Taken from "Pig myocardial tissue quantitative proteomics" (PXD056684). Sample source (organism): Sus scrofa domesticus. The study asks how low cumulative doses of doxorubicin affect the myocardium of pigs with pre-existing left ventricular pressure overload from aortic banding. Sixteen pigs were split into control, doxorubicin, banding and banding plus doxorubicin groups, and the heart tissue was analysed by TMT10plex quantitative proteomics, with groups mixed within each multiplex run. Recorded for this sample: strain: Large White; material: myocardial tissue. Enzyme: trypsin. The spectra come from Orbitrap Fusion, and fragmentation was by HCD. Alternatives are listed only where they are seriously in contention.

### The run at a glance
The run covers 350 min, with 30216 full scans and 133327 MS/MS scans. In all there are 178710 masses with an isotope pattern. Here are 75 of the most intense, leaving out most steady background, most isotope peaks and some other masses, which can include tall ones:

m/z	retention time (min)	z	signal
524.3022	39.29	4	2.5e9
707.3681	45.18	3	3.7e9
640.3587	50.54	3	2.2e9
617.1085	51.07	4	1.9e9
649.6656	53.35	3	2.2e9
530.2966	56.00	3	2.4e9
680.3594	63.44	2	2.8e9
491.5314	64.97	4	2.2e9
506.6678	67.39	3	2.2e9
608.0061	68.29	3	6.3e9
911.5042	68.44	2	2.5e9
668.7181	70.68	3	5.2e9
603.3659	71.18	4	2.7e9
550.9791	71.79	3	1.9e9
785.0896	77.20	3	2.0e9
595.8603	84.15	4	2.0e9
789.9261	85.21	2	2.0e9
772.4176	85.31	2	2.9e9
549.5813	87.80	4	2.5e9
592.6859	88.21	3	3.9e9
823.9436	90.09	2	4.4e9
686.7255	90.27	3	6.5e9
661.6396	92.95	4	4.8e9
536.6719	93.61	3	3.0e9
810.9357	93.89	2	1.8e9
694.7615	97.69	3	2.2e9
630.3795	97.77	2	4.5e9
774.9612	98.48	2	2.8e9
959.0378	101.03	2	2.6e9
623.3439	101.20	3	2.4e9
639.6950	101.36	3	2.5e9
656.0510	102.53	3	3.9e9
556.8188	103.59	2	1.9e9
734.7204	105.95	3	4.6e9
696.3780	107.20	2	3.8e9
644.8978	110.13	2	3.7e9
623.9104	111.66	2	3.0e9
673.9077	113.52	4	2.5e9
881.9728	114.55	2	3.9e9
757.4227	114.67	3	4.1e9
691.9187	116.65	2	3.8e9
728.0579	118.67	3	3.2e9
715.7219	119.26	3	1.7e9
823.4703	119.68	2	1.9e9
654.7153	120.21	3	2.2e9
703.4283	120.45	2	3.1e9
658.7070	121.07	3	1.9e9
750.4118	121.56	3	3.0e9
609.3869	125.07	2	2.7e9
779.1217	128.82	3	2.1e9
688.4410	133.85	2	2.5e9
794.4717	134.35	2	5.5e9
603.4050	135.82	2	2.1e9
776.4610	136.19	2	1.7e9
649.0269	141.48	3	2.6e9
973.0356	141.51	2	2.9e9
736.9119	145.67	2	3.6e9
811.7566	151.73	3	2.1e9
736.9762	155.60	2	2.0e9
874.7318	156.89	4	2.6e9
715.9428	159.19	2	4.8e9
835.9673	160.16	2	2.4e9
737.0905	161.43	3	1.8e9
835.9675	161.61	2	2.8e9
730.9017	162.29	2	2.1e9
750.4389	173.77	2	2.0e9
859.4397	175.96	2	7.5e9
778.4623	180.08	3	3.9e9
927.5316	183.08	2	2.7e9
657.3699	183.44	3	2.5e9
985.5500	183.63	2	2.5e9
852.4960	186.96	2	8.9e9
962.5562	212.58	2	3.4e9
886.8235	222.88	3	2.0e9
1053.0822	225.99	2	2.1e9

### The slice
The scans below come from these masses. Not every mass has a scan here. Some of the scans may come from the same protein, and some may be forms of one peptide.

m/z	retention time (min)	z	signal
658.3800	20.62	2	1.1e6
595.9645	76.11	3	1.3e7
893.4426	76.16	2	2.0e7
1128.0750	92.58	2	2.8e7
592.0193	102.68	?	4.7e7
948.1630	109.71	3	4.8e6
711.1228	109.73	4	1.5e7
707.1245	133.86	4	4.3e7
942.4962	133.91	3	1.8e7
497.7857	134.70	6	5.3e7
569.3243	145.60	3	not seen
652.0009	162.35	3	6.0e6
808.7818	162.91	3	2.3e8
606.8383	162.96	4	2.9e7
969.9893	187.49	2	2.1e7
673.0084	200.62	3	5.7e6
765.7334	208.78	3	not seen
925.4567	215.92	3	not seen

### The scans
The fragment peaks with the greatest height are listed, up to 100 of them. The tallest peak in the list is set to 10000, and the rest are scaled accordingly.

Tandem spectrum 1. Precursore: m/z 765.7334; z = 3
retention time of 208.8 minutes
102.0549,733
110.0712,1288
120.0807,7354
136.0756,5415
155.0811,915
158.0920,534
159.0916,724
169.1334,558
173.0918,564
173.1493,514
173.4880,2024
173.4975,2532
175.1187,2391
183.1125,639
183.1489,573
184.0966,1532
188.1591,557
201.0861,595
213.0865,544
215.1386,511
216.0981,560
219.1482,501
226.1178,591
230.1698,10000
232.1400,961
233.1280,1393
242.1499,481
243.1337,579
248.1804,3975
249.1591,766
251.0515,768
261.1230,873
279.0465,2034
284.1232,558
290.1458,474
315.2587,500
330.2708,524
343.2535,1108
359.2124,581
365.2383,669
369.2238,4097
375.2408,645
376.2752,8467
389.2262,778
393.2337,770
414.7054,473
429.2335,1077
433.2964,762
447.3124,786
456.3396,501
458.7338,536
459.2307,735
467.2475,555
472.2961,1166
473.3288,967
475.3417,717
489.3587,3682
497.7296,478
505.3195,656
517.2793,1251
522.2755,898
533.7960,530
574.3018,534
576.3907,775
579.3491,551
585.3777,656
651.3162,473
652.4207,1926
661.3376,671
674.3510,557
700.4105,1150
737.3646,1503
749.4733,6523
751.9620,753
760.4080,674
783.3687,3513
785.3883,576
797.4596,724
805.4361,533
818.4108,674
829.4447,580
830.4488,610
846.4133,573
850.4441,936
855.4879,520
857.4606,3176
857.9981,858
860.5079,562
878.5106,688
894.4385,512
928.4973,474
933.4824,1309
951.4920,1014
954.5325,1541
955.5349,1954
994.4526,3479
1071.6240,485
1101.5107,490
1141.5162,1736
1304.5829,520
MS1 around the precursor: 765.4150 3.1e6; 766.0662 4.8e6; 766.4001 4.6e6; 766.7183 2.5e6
Matched peaks:
| m/z | ion |
|---|---|
| 102.0549 | imm E |
| 120.0807 | imm F |
| 136.0756 | imm Y |
| 230.1698 | whole tag |
| 365.2383 | a1 |
| 375.2408 | y4++ |
| 376.2752 | y1 |
| 393.2337 | b1 |
| 489.3587 | y2 |
| 497.7296 | b5++ |
| 522.2755 | b2 |
| 651.3162 | b3 |
| 652.4207 | y3 |
| 749.4733 | y4 |
| 860.5079 | y5-H2O |
| 878.5106 | y5 |
| 994.4526 | b5 |
| 1141.5162 | b6 |
| 1304.5829 | b7 |
Match: [TMT6plex]-YEEDK[Succinyl]FYLEPYLK[TMT6plex], 90%
Protein: Cytochrome b-c1 complex subunit 7 (UQCRB, A0A4X1U2M7)

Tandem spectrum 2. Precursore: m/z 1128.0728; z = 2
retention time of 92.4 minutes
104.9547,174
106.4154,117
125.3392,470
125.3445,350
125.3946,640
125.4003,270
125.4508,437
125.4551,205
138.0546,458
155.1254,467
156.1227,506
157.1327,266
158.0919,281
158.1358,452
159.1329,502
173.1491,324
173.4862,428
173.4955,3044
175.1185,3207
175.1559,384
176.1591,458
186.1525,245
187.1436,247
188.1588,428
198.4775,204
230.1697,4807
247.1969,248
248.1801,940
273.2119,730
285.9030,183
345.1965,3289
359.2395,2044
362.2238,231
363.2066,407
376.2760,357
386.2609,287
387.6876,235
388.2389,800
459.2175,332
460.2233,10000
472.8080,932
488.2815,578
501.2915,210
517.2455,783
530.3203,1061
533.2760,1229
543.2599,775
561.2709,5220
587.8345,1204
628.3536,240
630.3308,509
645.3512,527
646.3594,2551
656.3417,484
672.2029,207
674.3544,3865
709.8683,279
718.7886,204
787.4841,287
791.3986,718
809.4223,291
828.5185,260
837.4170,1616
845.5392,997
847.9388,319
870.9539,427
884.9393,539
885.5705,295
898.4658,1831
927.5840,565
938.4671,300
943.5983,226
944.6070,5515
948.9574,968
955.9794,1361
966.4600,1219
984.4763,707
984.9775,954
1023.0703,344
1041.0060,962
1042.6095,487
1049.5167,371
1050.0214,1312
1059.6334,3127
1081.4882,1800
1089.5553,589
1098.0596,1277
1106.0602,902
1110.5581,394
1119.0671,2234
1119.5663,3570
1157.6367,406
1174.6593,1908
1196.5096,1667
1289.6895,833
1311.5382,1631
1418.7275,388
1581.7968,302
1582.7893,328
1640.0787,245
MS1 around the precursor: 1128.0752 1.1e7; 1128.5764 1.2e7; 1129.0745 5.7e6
Matched peaks:
| m/z | ion |
|---|---|
| 158.0919 | y1-NH3 |
| 175.1185 | y1 |
| 230.1697 | whole tag |
| 345.1965 | b1 |
| 359.2395 | y3 |
| 460.2233 | b2 |
| 488.2815 | y4 |
| 530.3203 | y7++ |
| 533.2760 | a3 |
| 543.2599 | b3-H2O |
| 561.2709 | b3 |
| 587.8345 | y8++ |
| 645.3512 | y9++ |
| 646.3594 | a4 |
| 656.3417 | b4-H2O |
| 674.3544 | b4 |
| 709.8683 | y10++ |
| 791.3986 | y11++ |
| 809.4223 | a5 |
| 828.5185 | y5-NH3 |
| 837.4170 | b5 |
| 845.5392 | y5 |
| 847.9388 | y12++ |
| 898.4658 | y13++ |
| 927.5840 | y6-NH3 |
| 938.4671 | a6 |
| 944.6070 | y6 |
| 948.9574 | b12++ |
| 955.9794 | y14++ |
| 966.4600 | b6 |
| 984.4763 | b13++ |
| 984.9775 | b13++ 13C |
| 1042.6095 | y7-NH3 |
| 1059.6334 | y7 |
| 1081.4882 | b7 |
| 1119.0671 | prec-H2O++ |
| 1119.5663 | prec-NH3++ |
| 1157.6367 | y8-NH3 |
| 1174.6593 | y8 |
| 1196.5096 | b8 |
| 1289.6895 | y9 |
| 1311.5382 | b9 |
| 1418.7275 | y10 |
| 1581.7968 | y11 |
| 1582.7893 | y11 13C |
Match: [TMT6plex]-DDTIYEDDDVK[TMT6plex]EAIR, 99%
Protein: Cytochrome b-c1 complex subunit 7 (UQCRB, A0A4X1U2M7)

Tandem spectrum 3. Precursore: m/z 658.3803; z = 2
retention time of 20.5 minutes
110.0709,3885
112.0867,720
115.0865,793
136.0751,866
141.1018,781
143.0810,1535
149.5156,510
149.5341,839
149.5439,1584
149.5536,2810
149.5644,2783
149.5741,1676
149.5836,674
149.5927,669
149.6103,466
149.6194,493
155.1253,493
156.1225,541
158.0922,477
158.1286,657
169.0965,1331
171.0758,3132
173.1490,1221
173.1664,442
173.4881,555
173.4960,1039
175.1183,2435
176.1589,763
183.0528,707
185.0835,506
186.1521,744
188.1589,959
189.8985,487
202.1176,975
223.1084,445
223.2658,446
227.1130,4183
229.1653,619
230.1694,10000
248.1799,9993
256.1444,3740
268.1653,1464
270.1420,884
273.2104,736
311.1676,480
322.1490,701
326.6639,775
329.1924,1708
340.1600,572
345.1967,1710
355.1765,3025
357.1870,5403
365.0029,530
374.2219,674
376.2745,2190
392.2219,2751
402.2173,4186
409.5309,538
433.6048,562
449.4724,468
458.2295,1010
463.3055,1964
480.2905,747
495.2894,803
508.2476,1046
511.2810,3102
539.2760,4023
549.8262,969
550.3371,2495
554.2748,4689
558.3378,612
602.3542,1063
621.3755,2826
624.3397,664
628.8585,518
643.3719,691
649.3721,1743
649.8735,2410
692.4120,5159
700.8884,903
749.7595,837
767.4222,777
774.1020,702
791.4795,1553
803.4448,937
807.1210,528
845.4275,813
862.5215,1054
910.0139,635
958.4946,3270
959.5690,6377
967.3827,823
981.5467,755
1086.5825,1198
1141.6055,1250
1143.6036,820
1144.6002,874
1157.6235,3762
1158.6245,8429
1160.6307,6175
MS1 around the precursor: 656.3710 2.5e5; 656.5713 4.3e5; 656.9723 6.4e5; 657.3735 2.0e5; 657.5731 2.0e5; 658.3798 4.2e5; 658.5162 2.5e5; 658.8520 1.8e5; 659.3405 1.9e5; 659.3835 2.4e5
Matched peaks:
| m/z | ion |
|---|---|
| 112.0867 | imm R-NH3 |
| 230.1694 | whole tag |
| 268.1653 | internal PAV |
| 329.1924 | a3 |
| 340.1600 | b3-NH3 |
| 357.1870 | b3 |
| 376.2745 | y1 |
| 463.3055 | y2 |
| 480.2905 | y8++ |
| 508.2476 | b5-NH3 |
| 549.8262 | y9-NH3++ |
| 550.3371 | y3 |
| 558.3378 | y9++ |
| 621.3755 | y4 |
| 624.3397 | b6 |
| 649.3721 | prec-H2O++ |
| 649.8735 | prec-H2O++ 13C |
| 692.4120 | y5 |
| 791.4795 | y6 |
| 862.5215 | y7 |
| 959.5690 | y8 |
Match: [Acetyl]-ASRPAVAASSK[TMT6plex], 99%
Protein: Cytochrome b-c1 complex subunit 7 (UQCRB, A0A4X1U2M7)

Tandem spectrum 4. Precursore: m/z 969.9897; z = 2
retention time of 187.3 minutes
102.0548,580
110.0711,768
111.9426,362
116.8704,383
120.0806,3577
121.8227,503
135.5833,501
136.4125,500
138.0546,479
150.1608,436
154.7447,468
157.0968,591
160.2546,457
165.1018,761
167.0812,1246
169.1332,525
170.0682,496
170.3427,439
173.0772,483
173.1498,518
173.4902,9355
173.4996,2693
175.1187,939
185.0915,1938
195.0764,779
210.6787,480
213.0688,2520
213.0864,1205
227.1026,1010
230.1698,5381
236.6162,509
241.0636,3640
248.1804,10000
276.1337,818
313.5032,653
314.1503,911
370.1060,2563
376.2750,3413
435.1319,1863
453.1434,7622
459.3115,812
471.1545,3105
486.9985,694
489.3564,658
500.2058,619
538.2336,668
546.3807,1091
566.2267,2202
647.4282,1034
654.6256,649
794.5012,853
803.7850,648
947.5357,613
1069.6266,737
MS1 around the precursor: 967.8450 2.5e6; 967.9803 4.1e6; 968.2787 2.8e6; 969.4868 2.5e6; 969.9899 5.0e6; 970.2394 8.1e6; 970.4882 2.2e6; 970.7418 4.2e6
Matched peaks: no ion series assigned
Match: unidentified

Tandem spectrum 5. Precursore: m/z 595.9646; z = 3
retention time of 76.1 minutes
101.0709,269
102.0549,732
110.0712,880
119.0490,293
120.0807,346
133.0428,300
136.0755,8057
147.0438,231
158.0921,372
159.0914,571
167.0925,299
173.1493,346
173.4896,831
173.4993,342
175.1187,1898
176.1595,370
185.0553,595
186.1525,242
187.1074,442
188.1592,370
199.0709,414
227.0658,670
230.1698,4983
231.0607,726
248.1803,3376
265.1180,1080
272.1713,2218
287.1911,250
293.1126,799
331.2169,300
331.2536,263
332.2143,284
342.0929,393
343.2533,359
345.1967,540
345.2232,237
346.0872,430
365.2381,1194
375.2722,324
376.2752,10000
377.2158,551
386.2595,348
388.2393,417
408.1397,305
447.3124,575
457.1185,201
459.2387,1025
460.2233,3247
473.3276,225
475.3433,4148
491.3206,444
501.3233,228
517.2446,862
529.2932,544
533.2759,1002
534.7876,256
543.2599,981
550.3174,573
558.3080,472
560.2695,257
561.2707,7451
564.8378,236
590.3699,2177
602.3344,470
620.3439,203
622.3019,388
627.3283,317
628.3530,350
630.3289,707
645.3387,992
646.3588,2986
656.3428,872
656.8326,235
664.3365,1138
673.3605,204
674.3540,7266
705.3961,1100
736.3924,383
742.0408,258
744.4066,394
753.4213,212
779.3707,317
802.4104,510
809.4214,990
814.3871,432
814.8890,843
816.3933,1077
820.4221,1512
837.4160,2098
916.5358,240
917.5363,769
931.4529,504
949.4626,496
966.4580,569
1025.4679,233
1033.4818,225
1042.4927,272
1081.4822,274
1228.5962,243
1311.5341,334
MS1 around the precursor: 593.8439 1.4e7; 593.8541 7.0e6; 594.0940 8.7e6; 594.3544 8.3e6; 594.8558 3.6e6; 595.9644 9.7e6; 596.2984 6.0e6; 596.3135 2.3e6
Against scan 2, this peptide measures about 469.26 Da lighter. Recurring here: that scan's b1, b2, b3, b4, b5, b6, b7 and b9. Shifted by that mass: that scan's y5 to 376.2752 (y1 here), y6 to 475.3433 (y2 here), y7 to 590.3699 (y3 here), y8 to 705.3961 (y4 here), y9 to 820.4221 (y5 here).
Matched peaks:
| m/z | ion |
|---|---|
| 102.0549 | imm E |
| 136.0755 | imm Y |
| 230.1698 | whole tag |
| 231.0607 | internal DD |
| 265.1180 | internal YE-CO |
| 293.1126 | internal YE |
| 345.1967 | b1 |
| 346.0872 | internal DDD |
| 376.2752 | y1 |
| 408.1397 | internal YED |
| 460.2233 | b2 |
| 475.3433 | y2 |
| 533.2759 | a3 |
| 543.2599 | b3-H2O |
| 561.2707 | b3 |
| 590.3699 | y3 |
| 646.3588 | a4 |
| 656.3428 | b4-H2O |
| 674.3540 | b4 |
| 705.3961 | y4 |
| 802.4104 | y5-H2O |
| 809.4214 | a5 |
| 820.4221 | y5 |
| 837.4160 | b5 |
| 931.4529 | y6-H2O |
| 949.4626 | y6 |
| 966.4580 | b6 |
| 1081.4822 | b7 |
| 1311.5341 | b9 |
Match: [TMT6plex]-DDTIYEDDDVK[TMT6plex], 99%
Protein: Cytochrome b-c1 complex subunit 7 (UQCRB, A0A4X1U2M7)

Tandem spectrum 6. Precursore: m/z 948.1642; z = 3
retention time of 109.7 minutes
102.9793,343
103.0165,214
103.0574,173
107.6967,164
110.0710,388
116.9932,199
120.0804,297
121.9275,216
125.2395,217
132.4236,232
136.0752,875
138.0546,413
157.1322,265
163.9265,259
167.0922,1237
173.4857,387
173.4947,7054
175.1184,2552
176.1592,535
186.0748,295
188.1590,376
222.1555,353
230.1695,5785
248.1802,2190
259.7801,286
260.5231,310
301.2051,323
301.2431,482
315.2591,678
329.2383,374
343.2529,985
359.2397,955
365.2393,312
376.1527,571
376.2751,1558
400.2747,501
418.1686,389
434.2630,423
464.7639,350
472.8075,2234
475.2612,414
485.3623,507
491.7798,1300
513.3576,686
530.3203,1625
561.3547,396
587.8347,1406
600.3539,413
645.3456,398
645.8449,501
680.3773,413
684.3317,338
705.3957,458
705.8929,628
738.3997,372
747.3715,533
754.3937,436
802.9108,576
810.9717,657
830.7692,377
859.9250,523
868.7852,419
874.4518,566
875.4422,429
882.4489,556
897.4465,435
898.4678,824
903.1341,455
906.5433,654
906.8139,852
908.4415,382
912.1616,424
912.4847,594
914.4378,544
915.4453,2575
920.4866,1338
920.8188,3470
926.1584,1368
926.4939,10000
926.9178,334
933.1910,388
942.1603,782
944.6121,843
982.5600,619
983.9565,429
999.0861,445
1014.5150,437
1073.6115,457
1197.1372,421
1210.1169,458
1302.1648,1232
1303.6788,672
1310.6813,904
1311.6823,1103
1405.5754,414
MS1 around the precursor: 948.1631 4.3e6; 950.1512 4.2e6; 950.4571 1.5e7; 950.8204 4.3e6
Matched peaks:
| m/z | ion |
|---|---|
| 136.0752 | imm Y |
| 175.1184 | y1 |
| 230.1695 | whole tag |
| 315.2591 | a1 |
| 343.2529 | b1 |
| 359.2397 | y3 |
| 400.2747 | b2 |
| 472.8075 | y6++ |
| 485.3623 | a3 |
| 513.3576 | b3 |
| 530.3203 | y7++ |
| 587.8347 | y8++ |
| 645.3456 | y9++ |
| 645.8449 | y9++ 13C |
| 898.4678 | y13++ |
| 926.4939 | prec-CH4SO+++ |
| 942.1603 | prec-NH3+++ |
| 944.6121 | y6 |
Match: [TMT6plex]-LGLM[Oxidation]RDDTIYEDDDVK[TMT6plex]EAIR at M+1, 99%
Protein: Cytochrome b-c1 complex subunit 7 (UQCRB, A0A4X1U2M7)

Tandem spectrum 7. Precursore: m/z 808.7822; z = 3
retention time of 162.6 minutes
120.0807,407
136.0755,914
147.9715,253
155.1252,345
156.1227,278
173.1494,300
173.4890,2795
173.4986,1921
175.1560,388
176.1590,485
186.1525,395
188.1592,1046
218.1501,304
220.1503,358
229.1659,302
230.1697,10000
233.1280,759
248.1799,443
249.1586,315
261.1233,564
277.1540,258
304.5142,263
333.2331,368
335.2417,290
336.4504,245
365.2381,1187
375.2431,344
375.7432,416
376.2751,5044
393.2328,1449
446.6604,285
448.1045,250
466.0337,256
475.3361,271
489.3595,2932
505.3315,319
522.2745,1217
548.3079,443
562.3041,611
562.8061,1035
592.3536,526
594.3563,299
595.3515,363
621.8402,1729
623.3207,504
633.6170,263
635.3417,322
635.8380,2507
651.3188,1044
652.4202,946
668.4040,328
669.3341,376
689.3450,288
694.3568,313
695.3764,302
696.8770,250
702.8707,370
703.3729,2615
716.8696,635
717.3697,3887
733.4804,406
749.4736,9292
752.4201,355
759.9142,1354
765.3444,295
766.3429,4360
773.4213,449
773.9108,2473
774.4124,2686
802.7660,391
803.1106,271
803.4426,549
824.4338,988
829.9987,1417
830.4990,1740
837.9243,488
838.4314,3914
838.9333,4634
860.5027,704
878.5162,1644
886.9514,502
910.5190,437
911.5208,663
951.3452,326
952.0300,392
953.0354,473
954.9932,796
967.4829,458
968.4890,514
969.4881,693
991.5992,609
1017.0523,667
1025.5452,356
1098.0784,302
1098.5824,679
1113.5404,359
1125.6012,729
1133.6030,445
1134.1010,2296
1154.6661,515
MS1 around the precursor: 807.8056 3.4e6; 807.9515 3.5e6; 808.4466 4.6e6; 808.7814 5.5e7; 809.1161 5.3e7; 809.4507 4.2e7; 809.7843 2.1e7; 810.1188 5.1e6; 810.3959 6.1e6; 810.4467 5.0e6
Against scan 1, this peptide measures about 129.15 Da heavier. Shared peaks include scan 1's b2, b3, y1, y2, y3, y4, y4++ and y5. Shifted by that mass, divided by the ion's charge: that scan's b5++ to 562.3041.
Matched peaks:
| m/z | ion |
|---|---|
| 120.0807 | imm F |
| 136.0755 | imm Y |
| 230.1697 | whole tag |
| 233.1280 | internal PY-CO |
| 249.1586 | internal YL-CO |
| 261.1233 | internal PY |
| 277.1540 | internal YL |
| 365.2381 | a1 |
| 375.2431 | y4++ |
| 376.2751 | y1 |
| 393.2328 | b1 |
| 489.3595 | y2 |
| 505.3315 | internal K[TMT6plex]F |
| 522.2745 | b2 |
| 562.3041 | b5++ |
| 623.3207 | a3 |
| 635.8380 | b6++ |
| 651.3188 | b3 |
| 652.4202 | y3 |
| 717.3697 | b7++ |
| 749.4736 | y4 |
| 766.3429 | b4 |
| 773.9108 | b8++ |
| 774.4124 | b8++ 13C |
| 803.1106 | prec-NH3+++ |
| 803.4426 | prec-NH3+++ 13C |
| 829.9987 | y9++ |
| 830.4990 | y9++ 13C |
| 838.4314 | b9++ |
| 838.9333 | b9++ 13C |
| 860.5027 | y5-H2O |
| 878.5162 | y5 |
| 886.9514 | b10++ |
| 952.0300 | y11++ |
| 968.4890 | b11++ |
| 991.5992 | y6 |
| 1154.6661 | y7 |
Match: [TMT6plex]-YEEDK[TMT6plex]FYLEPYLK[TMT6plex], 99%
Protein: Cytochrome b-c1 complex subunit 7 (UQCRB, A0A4X1U2M7)

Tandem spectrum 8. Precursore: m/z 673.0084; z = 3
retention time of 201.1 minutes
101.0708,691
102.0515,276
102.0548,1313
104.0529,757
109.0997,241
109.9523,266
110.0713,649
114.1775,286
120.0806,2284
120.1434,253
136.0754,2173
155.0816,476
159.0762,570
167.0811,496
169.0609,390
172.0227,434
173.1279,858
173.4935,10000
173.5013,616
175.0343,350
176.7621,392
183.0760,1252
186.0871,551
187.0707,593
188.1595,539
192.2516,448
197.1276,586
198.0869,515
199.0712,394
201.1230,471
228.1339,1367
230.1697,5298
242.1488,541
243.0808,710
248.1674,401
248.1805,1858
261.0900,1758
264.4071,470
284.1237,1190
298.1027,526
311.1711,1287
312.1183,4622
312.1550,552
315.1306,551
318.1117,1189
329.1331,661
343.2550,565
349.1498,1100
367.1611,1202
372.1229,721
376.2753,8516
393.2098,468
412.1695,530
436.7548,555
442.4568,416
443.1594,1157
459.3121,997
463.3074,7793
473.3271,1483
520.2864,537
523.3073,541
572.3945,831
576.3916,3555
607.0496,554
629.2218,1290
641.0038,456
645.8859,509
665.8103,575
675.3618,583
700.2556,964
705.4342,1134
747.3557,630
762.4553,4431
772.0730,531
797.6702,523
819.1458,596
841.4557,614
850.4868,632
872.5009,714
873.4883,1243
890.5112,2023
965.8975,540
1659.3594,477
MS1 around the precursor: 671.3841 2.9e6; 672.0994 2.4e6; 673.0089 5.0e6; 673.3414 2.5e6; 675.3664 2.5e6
Matched peaks: no ion series assigned
Match: unidentified

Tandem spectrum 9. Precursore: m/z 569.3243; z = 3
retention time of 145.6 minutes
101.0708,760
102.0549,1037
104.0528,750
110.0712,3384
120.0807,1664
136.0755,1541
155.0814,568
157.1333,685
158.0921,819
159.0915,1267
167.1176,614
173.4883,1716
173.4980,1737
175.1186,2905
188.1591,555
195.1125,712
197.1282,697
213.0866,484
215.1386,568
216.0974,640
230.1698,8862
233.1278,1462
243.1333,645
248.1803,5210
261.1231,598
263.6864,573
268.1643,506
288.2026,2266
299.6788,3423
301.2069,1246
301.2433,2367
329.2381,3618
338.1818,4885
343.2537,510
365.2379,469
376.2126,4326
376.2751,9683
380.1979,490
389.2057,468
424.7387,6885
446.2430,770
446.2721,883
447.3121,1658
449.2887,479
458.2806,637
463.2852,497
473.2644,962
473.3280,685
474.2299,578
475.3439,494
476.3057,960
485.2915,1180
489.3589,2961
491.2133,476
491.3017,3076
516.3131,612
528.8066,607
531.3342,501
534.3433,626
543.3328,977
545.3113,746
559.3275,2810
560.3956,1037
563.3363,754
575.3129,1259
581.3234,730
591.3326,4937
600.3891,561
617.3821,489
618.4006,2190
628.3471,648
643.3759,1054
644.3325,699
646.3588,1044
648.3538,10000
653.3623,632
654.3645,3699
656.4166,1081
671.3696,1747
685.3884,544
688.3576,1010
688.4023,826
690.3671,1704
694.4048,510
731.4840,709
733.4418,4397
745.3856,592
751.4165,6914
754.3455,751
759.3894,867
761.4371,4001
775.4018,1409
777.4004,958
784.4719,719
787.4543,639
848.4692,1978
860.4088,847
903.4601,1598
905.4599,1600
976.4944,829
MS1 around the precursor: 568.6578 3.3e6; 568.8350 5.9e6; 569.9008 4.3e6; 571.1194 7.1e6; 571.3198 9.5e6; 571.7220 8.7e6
Matched peaks:
| m/z | ion |
|---|---|
| 120.0807 | imm F |
| 136.0755 | imm Y |
| 230.1698 | whole tag |
| 268.1643 | internal GIP |
| 301.2433 | a1 |
| 329.2381 | b1 |
| 376.2126 | y4++ |
| 376.2751 | y1 |
| 424.7387 | y5++ |
| 473.2644 | y6++ |
| 476.3057 | b2 |
| 491.3017 | y2 |
| 563.3363 | a3 |
| 591.3326 | b3 |
| 648.3538 | b4 |
| 654.3645 | y3 |
| 733.4418 | a5 |
| 751.4165 | y4 |
| 761.4371 | b5 |
| 848.4692 | y5 |
Match: [TMT6plex]-VFDGIPPPYDK[TMT6plex], 99%
Protein: Large ribosomal subunit protein uL13 (A0A8D1MQP2)

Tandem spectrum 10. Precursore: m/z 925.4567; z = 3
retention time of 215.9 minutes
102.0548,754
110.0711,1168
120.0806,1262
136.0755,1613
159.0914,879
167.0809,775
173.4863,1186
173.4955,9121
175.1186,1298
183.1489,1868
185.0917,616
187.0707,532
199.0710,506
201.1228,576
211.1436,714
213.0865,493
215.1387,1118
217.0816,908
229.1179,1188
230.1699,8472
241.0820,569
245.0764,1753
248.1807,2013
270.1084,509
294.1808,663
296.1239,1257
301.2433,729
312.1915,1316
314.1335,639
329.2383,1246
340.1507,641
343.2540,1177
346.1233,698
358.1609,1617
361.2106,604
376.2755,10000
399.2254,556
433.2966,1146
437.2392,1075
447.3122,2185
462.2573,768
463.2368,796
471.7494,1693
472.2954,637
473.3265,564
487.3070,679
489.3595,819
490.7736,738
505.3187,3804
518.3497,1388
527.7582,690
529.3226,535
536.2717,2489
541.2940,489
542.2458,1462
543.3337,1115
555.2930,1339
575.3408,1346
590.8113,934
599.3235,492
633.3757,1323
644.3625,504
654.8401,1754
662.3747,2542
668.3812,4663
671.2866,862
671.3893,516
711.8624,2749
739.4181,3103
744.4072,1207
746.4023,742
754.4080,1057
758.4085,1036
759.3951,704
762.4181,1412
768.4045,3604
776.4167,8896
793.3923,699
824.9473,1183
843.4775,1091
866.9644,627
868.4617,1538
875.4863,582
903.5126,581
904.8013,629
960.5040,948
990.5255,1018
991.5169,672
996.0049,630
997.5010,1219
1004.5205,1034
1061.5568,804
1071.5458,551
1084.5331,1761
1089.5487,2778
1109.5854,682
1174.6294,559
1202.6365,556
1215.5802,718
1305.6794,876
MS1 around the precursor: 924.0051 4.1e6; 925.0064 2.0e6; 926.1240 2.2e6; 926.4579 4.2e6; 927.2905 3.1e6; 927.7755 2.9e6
Matched peaks:
| m/z | ion |
|---|---|
| 102.0548 | imm E |
| 136.0755 | imm Y |
| 230.1699 | whole tag |
| 296.1239 | internal PSE-H2O |
| 314.1335 | internal PSE |
| 340.1507 | internal ELD-H2O |
| 346.1233 | internal SEE |
| 358.1609 | internal ELD |
| 361.2106 | b1 |
| 376.2755 | y1 |
| 462.2573 | b2 |
| 487.3070 | y2-H2O |
| 505.3187 | y2 |
| 542.2458 | internal PSELD |
| 575.3408 | b3 |
| 644.3625 | b4-H2O |
| 662.3747 | b4 |
| 668.3812 | y3 |
| 671.2866 | internal PSELDE |
| 739.4181 | y4 |
| 758.4085 | b5-H2O |
| 759.3951 | b5-NH3 |
| 776.4167 | b5 |
| 868.4617 | y5 |
| 960.5040 | b7 |
| 997.5010 | y6 |
| 1061.5568 | a8 |
| 1084.5331 | y7 |
| 1089.5487 | b8 |
| 1174.6294 | a9 |
| 1202.6365 | b9 |
| 1215.5802 | y8 |
Match: [TMT6plex]-MTLSNPSELDELMSEEAYEK[TMT6plex], 99%
Protein: Glycine cleavage system H protein (GCSH, A0A4X1SYE3)

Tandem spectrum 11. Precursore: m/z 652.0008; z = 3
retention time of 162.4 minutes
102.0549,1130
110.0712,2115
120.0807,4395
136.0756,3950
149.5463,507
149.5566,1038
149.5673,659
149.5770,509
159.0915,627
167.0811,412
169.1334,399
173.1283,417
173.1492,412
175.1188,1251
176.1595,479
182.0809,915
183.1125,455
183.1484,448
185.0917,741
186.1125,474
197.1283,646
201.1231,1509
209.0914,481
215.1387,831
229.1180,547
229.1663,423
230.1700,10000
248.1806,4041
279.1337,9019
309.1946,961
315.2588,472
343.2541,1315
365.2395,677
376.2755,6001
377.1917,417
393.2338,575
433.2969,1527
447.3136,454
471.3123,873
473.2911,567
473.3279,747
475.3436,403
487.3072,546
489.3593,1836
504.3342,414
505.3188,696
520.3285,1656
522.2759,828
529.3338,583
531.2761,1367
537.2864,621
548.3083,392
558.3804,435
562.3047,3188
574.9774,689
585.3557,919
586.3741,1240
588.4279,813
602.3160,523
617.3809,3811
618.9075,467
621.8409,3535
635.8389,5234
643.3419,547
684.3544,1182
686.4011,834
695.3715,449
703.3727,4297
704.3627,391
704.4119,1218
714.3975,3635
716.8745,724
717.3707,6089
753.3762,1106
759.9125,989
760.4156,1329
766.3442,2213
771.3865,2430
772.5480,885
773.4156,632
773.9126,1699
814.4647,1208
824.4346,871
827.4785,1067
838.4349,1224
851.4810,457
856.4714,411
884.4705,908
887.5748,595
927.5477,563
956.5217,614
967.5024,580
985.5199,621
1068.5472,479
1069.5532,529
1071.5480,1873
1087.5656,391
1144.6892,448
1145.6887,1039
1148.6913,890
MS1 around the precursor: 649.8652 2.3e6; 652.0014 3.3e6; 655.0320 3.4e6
Compared with scan 7, the neutral mass is about 470.34 Da lighter. Recurring here: that scan's b1, b2, b4, b5++, b6++, b7++, b8++ and b9++. Moved by the same mass: scan 7's y3 to 182.0809 (y1 here), y4 to 279.1337 (y2 here).
Matched peaks:
| m/z | ion |
|---|---|
| 102.0549 | imm E |
| 120.0807 | imm F |
| 136.0756 | imm Y |
| 182.0809 | y1 |
| 230.1700 | whole tag |
| 279.1337 | y2 |
| 365.2395 | a1 |
| 393.2338 | b1 |
| 522.2759 | b2 |
| 562.3047 | b5++ |
| 635.8389 | b6++ |
| 643.3419 | y8-H2O++ |
| 717.3707 | b7++ |
| 766.3442 | b4 |
| 773.9126 | b8++ |
| 838.4349 | b9++ |
Match: [TMT6plex]-YEEDK[TMT6plex]FYLEPY, 99%
Protein: Cytochrome b-c1 complex subunit 7 (UQCRB, A0A4X1U2M7)

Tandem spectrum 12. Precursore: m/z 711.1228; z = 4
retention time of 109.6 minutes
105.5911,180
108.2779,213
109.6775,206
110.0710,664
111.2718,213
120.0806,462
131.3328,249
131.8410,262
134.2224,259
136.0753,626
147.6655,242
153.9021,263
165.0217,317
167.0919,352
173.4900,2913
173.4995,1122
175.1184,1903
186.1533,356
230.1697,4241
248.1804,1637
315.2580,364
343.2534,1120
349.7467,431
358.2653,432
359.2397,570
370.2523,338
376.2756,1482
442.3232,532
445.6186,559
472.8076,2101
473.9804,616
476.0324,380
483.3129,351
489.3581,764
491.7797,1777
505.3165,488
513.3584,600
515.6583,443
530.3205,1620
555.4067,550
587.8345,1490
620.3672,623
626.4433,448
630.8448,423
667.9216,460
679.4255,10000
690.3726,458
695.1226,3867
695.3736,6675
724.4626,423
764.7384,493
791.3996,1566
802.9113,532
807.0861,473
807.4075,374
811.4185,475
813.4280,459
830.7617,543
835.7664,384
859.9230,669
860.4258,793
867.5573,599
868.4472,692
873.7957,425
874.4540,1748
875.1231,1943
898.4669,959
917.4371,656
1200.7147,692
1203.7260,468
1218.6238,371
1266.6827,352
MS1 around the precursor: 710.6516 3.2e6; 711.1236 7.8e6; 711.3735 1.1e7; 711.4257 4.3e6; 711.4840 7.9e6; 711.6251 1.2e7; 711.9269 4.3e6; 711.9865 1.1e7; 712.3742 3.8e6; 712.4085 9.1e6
Against scan 2, the neutral mass is about 586.33 Da heavier. Recurring here: that scan's y1, y3, y7++, y8++, y11++ and y13++.
Matched peaks:
| m/z | ion |
|---|---|
| 136.0753 | imm Y |
| 175.1184 | y1 |
| 230.1697 | whole tag |
| 315.2580 | a1 |
| 343.2534 | b1 |
| 359.2397 | y3 |
| 472.8076 | y6++ |
| 513.3584 | b3 |
| 530.3205 | y7++ |
| 587.8345 | y8++ |
| 630.8448 | b9++ |
| 695.1226 | prec-CH4SO++++ |
| 695.3736 | prec-CH4SO++++ 13C |
| 791.3996 | y11++ |
| 898.4669 | y13++ |
Match: [TMT6plex]-LGLM[Oxidation]RDDTIYEDDDVK[TMT6plex]EAIR, 90%
Protein: Cytochrome b-c1 complex subunit 7 (UQCRB, A0A4X1U2M7)

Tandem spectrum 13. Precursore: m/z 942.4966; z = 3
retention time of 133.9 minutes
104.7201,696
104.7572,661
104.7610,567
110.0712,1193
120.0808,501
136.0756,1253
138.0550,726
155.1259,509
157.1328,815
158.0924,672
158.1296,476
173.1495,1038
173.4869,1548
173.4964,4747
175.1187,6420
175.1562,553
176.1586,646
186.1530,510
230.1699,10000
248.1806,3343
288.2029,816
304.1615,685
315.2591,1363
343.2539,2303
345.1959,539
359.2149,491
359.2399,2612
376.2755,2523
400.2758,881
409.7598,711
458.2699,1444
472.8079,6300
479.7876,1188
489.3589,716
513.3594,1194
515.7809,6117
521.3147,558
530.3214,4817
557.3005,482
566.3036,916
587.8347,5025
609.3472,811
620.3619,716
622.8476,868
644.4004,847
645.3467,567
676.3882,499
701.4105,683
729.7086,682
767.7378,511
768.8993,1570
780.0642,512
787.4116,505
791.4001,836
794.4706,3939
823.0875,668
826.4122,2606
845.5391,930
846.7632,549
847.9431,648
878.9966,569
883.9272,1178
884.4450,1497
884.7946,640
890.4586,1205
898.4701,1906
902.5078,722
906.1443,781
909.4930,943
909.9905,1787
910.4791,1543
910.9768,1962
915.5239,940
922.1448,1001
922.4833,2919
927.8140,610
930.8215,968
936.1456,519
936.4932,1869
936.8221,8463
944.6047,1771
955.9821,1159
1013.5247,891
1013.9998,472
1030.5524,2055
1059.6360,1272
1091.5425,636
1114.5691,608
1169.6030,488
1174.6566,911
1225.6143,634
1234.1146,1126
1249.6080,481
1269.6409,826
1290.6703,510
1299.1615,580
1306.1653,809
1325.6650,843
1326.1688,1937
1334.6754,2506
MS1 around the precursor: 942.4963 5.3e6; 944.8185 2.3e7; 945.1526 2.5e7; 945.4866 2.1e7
Relative to scan 12, this peptide measures about 15.99 Da lighter. Recurring here: that scan's b3, y1, y3, y6++, y7++, y8++, y11++ and y13++. Shifted by that mass, divided by the ion's charge: that scan's b9++ to 622.8476.
Matched peaks:
| m/z | ion |
|---|---|
| 136.0756 | imm Y |
| 158.0924 | y1-NH3 |
| 175.1187 | y1 |
| 230.1699 | whole tag |
| 288.2029 | y2 |
| 315.2591 | a1 |
| 343.2539 | b1 |
| 359.2399 | y3 |
| 400.2758 | b2 |
| 458.2699 | b6++ |
| 472.8079 | y6++ |
| 513.3594 | b3 |
| 515.7809 | b7++ |
| 521.3147 | y7-H2O++ |
| 530.3214 | y7++ |
| 557.3005 | b8-H2O++ |
| 566.3036 | b8++ |
| 587.8347 | y8++ |
| 622.8476 | b9++ |
| 644.4004 | b4 |
| 645.3467 | y9++ |
| 768.8993 | b11++ |
| 791.4001 | y11++ |
| 826.4122 | b12++ |
| 845.5391 | y5 |
| 847.9431 | y12++ |
| 883.9272 | b13++ |
| 898.4701 | y13++ |
| 915.5239 | b6 |
| 936.4932 | prec-H2O+++ |
| 936.8221 | prec-NH3+++ |
| 944.6047 | y6 |
| 955.9821 | y14++ |
| 1013.5247 | b7-NH3 |
| 1030.5524 | b7 |
| 1059.6360 | y7 |
| 1091.5425 | y16++ |
| 1114.5691 | b8-NH3 |
| 1169.6030 | b16++ |
| 1174.6566 | y8 |
| 1225.6143 | b17-NH3++ |
| 1234.1146 | b17++ |
| 1269.6409 | b18++ |
Match: [TMT6plex]-LGLMRDDTIYEDDDVK[TMT6plex]EAIR, 99%
Protein: Cytochrome b-c1 complex subunit 7 (UQCRB, A0A4X1U2M7)

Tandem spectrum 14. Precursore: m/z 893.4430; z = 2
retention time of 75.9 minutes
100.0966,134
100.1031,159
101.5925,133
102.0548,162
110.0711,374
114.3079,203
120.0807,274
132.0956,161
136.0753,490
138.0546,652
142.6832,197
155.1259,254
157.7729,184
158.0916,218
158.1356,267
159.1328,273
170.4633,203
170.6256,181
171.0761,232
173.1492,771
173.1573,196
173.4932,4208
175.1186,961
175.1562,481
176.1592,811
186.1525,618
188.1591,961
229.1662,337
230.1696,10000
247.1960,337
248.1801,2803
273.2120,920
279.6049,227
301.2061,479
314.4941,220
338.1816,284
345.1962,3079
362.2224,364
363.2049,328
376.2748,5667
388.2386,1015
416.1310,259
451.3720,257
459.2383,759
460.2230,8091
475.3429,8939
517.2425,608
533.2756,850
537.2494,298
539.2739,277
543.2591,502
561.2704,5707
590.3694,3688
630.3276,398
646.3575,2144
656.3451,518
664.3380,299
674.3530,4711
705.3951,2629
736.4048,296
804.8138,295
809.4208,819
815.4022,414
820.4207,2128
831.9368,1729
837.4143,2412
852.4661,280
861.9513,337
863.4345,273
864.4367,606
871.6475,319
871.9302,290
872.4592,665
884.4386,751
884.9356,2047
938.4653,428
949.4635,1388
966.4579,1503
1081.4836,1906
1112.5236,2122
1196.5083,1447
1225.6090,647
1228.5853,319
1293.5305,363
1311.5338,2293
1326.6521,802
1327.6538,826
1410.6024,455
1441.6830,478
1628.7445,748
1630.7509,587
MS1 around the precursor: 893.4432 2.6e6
Same neutral mass as scan 5, in a different charge state and at about the same time. Recurring here: scan 5's b7, b9, y1, y2, y3, y4, y5 and y6.
Matched peaks:
| m/z | ion |
|---|---|
| 102.0548 | imm E |
| 136.0753 | imm Y |
| 230.1696 | whole tag |
| 345.1962 | b1 |
| 376.2748 | y1 |
| 460.2230 | b2 |
| 475.3429 | y2 |
| 533.2756 | a3 |
| 543.2591 | b3-H2O |
| 561.2704 | b3 |
| 590.3694 | y3 |
| 646.3575 | a4 |
| 656.3451 | b4-H2O |
| 674.3530 | b4 |
| 705.3951 | y4 |
| 809.4208 | a5 |
| 820.4207 | y5 |
| 837.4143 | b5 |
| 884.4386 | prec-H2O++ |
| 884.9356 | prec-NH3++ |
| 938.4653 | a6 |
| 949.4635 | y6 |
| 966.4579 | b6 |
| 1081.4836 | b7 |
| 1112.5236 | y7 |
| 1196.5083 | b8 |
| 1225.6090 | y8 |
| 1293.5305 | b9-H2O |
| 1311.5338 | b9 |
| 1326.6521 | y9 |
| 1327.6538 | y9 13C |
| 1410.6024 | b10 |
| 1441.6830 | y10 |
Match: [TMT6plex]-DDTIYEDDDVK[TMT6plex], 99%
Protein: Cytochrome b-c1 complex subunit 7 (UQCRB, A0A4X1U2M7)

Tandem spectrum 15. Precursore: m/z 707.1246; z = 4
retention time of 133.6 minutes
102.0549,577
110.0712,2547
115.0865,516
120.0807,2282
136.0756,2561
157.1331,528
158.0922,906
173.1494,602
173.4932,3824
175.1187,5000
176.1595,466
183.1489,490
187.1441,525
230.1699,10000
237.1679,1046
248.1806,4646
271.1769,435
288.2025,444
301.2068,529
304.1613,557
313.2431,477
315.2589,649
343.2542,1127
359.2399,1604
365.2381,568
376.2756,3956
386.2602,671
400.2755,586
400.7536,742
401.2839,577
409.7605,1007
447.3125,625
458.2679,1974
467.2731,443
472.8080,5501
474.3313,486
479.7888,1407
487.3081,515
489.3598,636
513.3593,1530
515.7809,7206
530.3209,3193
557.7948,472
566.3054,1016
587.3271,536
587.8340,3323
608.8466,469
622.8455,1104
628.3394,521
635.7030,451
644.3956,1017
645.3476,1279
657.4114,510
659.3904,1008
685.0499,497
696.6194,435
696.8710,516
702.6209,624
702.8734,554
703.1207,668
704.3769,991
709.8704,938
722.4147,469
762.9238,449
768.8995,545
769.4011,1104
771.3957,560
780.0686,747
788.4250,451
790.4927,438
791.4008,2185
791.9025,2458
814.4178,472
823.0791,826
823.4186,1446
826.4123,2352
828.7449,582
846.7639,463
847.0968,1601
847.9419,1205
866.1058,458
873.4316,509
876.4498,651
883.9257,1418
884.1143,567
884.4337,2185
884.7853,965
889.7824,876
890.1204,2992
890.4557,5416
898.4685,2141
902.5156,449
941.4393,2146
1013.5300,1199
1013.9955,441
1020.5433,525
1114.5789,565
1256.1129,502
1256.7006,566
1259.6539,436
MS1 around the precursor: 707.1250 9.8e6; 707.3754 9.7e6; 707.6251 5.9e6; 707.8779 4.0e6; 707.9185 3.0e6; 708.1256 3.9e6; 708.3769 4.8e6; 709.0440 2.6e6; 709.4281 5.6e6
Same neutral mass as scan 13, at another charge and at about the same time. The peaks in common include scan 13's y3, y6++, y7++, y8++, y9++, y11++, y12++ and y13++.
Matched peaks:
| m/z | ion |
|---|---|
| 102.0549 | imm E |
| 136.0756 | imm Y |
| 158.0922 | y1-NH3 |
| 175.1187 | y1 |
| 230.1699 | whole tag |
| 271.1769 | y2-NH3 |
| 288.2025 | y2 |
| 315.2589 | a1 |
| 343.2542 | b1 |
| 359.2399 | y3 |
| 400.2755 | b2 |
| 400.7536 | b5++ |
| 458.2679 | b6++ |
| 472.8080 | y6++ |
| 487.3081 | internal K[TMT6plex]E |
| 513.3593 | b3 |
| 515.7809 | b7++ |
| 530.3209 | y7++ |
| 557.7948 | b8-NH3++ |
| 566.3054 | b8++ |
| 587.8340 | y8++ |
| 622.8455 | b9++ |
| 644.3956 | b4 |
| 645.3476 | y9++ |
| 657.4114 | internal VK[TMT6plex]EA |
| 702.6209 | prec-H2O++++ |
| 702.8734 | prec-NH3++++ |
| 703.1207 | prec-NH3++++ 13C |
| 704.3769 | b10++ |
| 709.8704 | y10++ |
| 768.8995 | b11++ |
| 780.0686 | b16+++ |
| 791.4008 | y11++ |
| 791.9025 | y11++ 13C |
| 823.0791 | b17+++ |
| 823.4186 | b17+++ 13C |
| 826.4123 | b12++ |
| 846.7639 | b18+++ |
| 847.9419 | y12++ |
| 883.9257 | b13++ |
| 884.4337 | b13++ 13C |
| 898.4685 | y13++ |
| 941.4393 | b14++ |
| 1013.5300 | b7-NH3 |
| 1114.5789 | b8-NH3 |
Match: [TMT6plex]-LGLMRDDTIYEDDDVK[TMT6plex]EAIR, 99%
Protein: Cytochrome b-c1 complex subunit 7 (UQCRB, A0A4X1U2M7)

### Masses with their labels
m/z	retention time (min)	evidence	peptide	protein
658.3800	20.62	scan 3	[Acetyl]-ASRPAVAASSK[TMT6plex]	UQCRB
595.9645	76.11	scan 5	[TMT6plex]-DDTIYEDDDVK[TMT6plex]	UQCRB
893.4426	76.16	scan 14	[TMT6plex]-DDTIYEDDDVK[TMT6plex]	UQCRB
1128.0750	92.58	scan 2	[TMT6plex]-DDTIYEDDDVK[TMT6plex]EAIR	UQCRB
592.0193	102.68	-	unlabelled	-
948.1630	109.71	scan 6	[TMT6plex]-LGLM[Oxidation]RDDTIYEDDDVK[TMT6plex]EAIR at M+1	UQCRB
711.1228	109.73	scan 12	[TMT6plex]-LGLM[Oxidation]RDDTIYEDDDVK[TMT6plex]EAIR	UQCRB
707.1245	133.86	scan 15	[TMT6plex]-LGLMRDDTIYEDDDVK[TMT6plex]EAIR	UQCRB
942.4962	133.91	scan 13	[TMT6plex]-LGLMRDDTIYEDDDVK[TMT6plex]EAIR	UQCRB
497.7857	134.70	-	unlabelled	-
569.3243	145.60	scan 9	[TMT6plex]-VFDGIPPPYDK[TMT6plex]	Large ribosomal subunit protein uL13 (A0A8D1MQP2)
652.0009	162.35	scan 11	[TMT6plex]-YEEDK[TMT6plex]FYLEPY	UQCRB
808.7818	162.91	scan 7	[TMT6plex]-YEEDK[TMT6plex]FYLEPYLK[TMT6plex]	UQCRB
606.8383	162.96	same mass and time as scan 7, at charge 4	[TMT6plex]-YEEDK[TMT6plex]FYLEPYLK[TMT6plex]	UQCRB
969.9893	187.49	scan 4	unlabelled	-
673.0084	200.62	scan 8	unlabelled	-
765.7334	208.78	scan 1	[TMT6plex]-YEEDK[Succinyl]FYLEPYLK[TMT6plex]	UQCRB
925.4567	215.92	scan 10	[TMT6plex]-MTLSNPSELDELMSEEAYEK[TMT6plex]	GCSH

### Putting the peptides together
- Scans 1, 2, 3, 5, 6, 7, 11, 12, 13, 14 and 15: 6 peptides of Cytochrome b-c1 complex subunit 7 (UQCRB, A0A4X1U2M7). These scans cover residues 2-12, 30-49 and 84-96 of its 111 residues.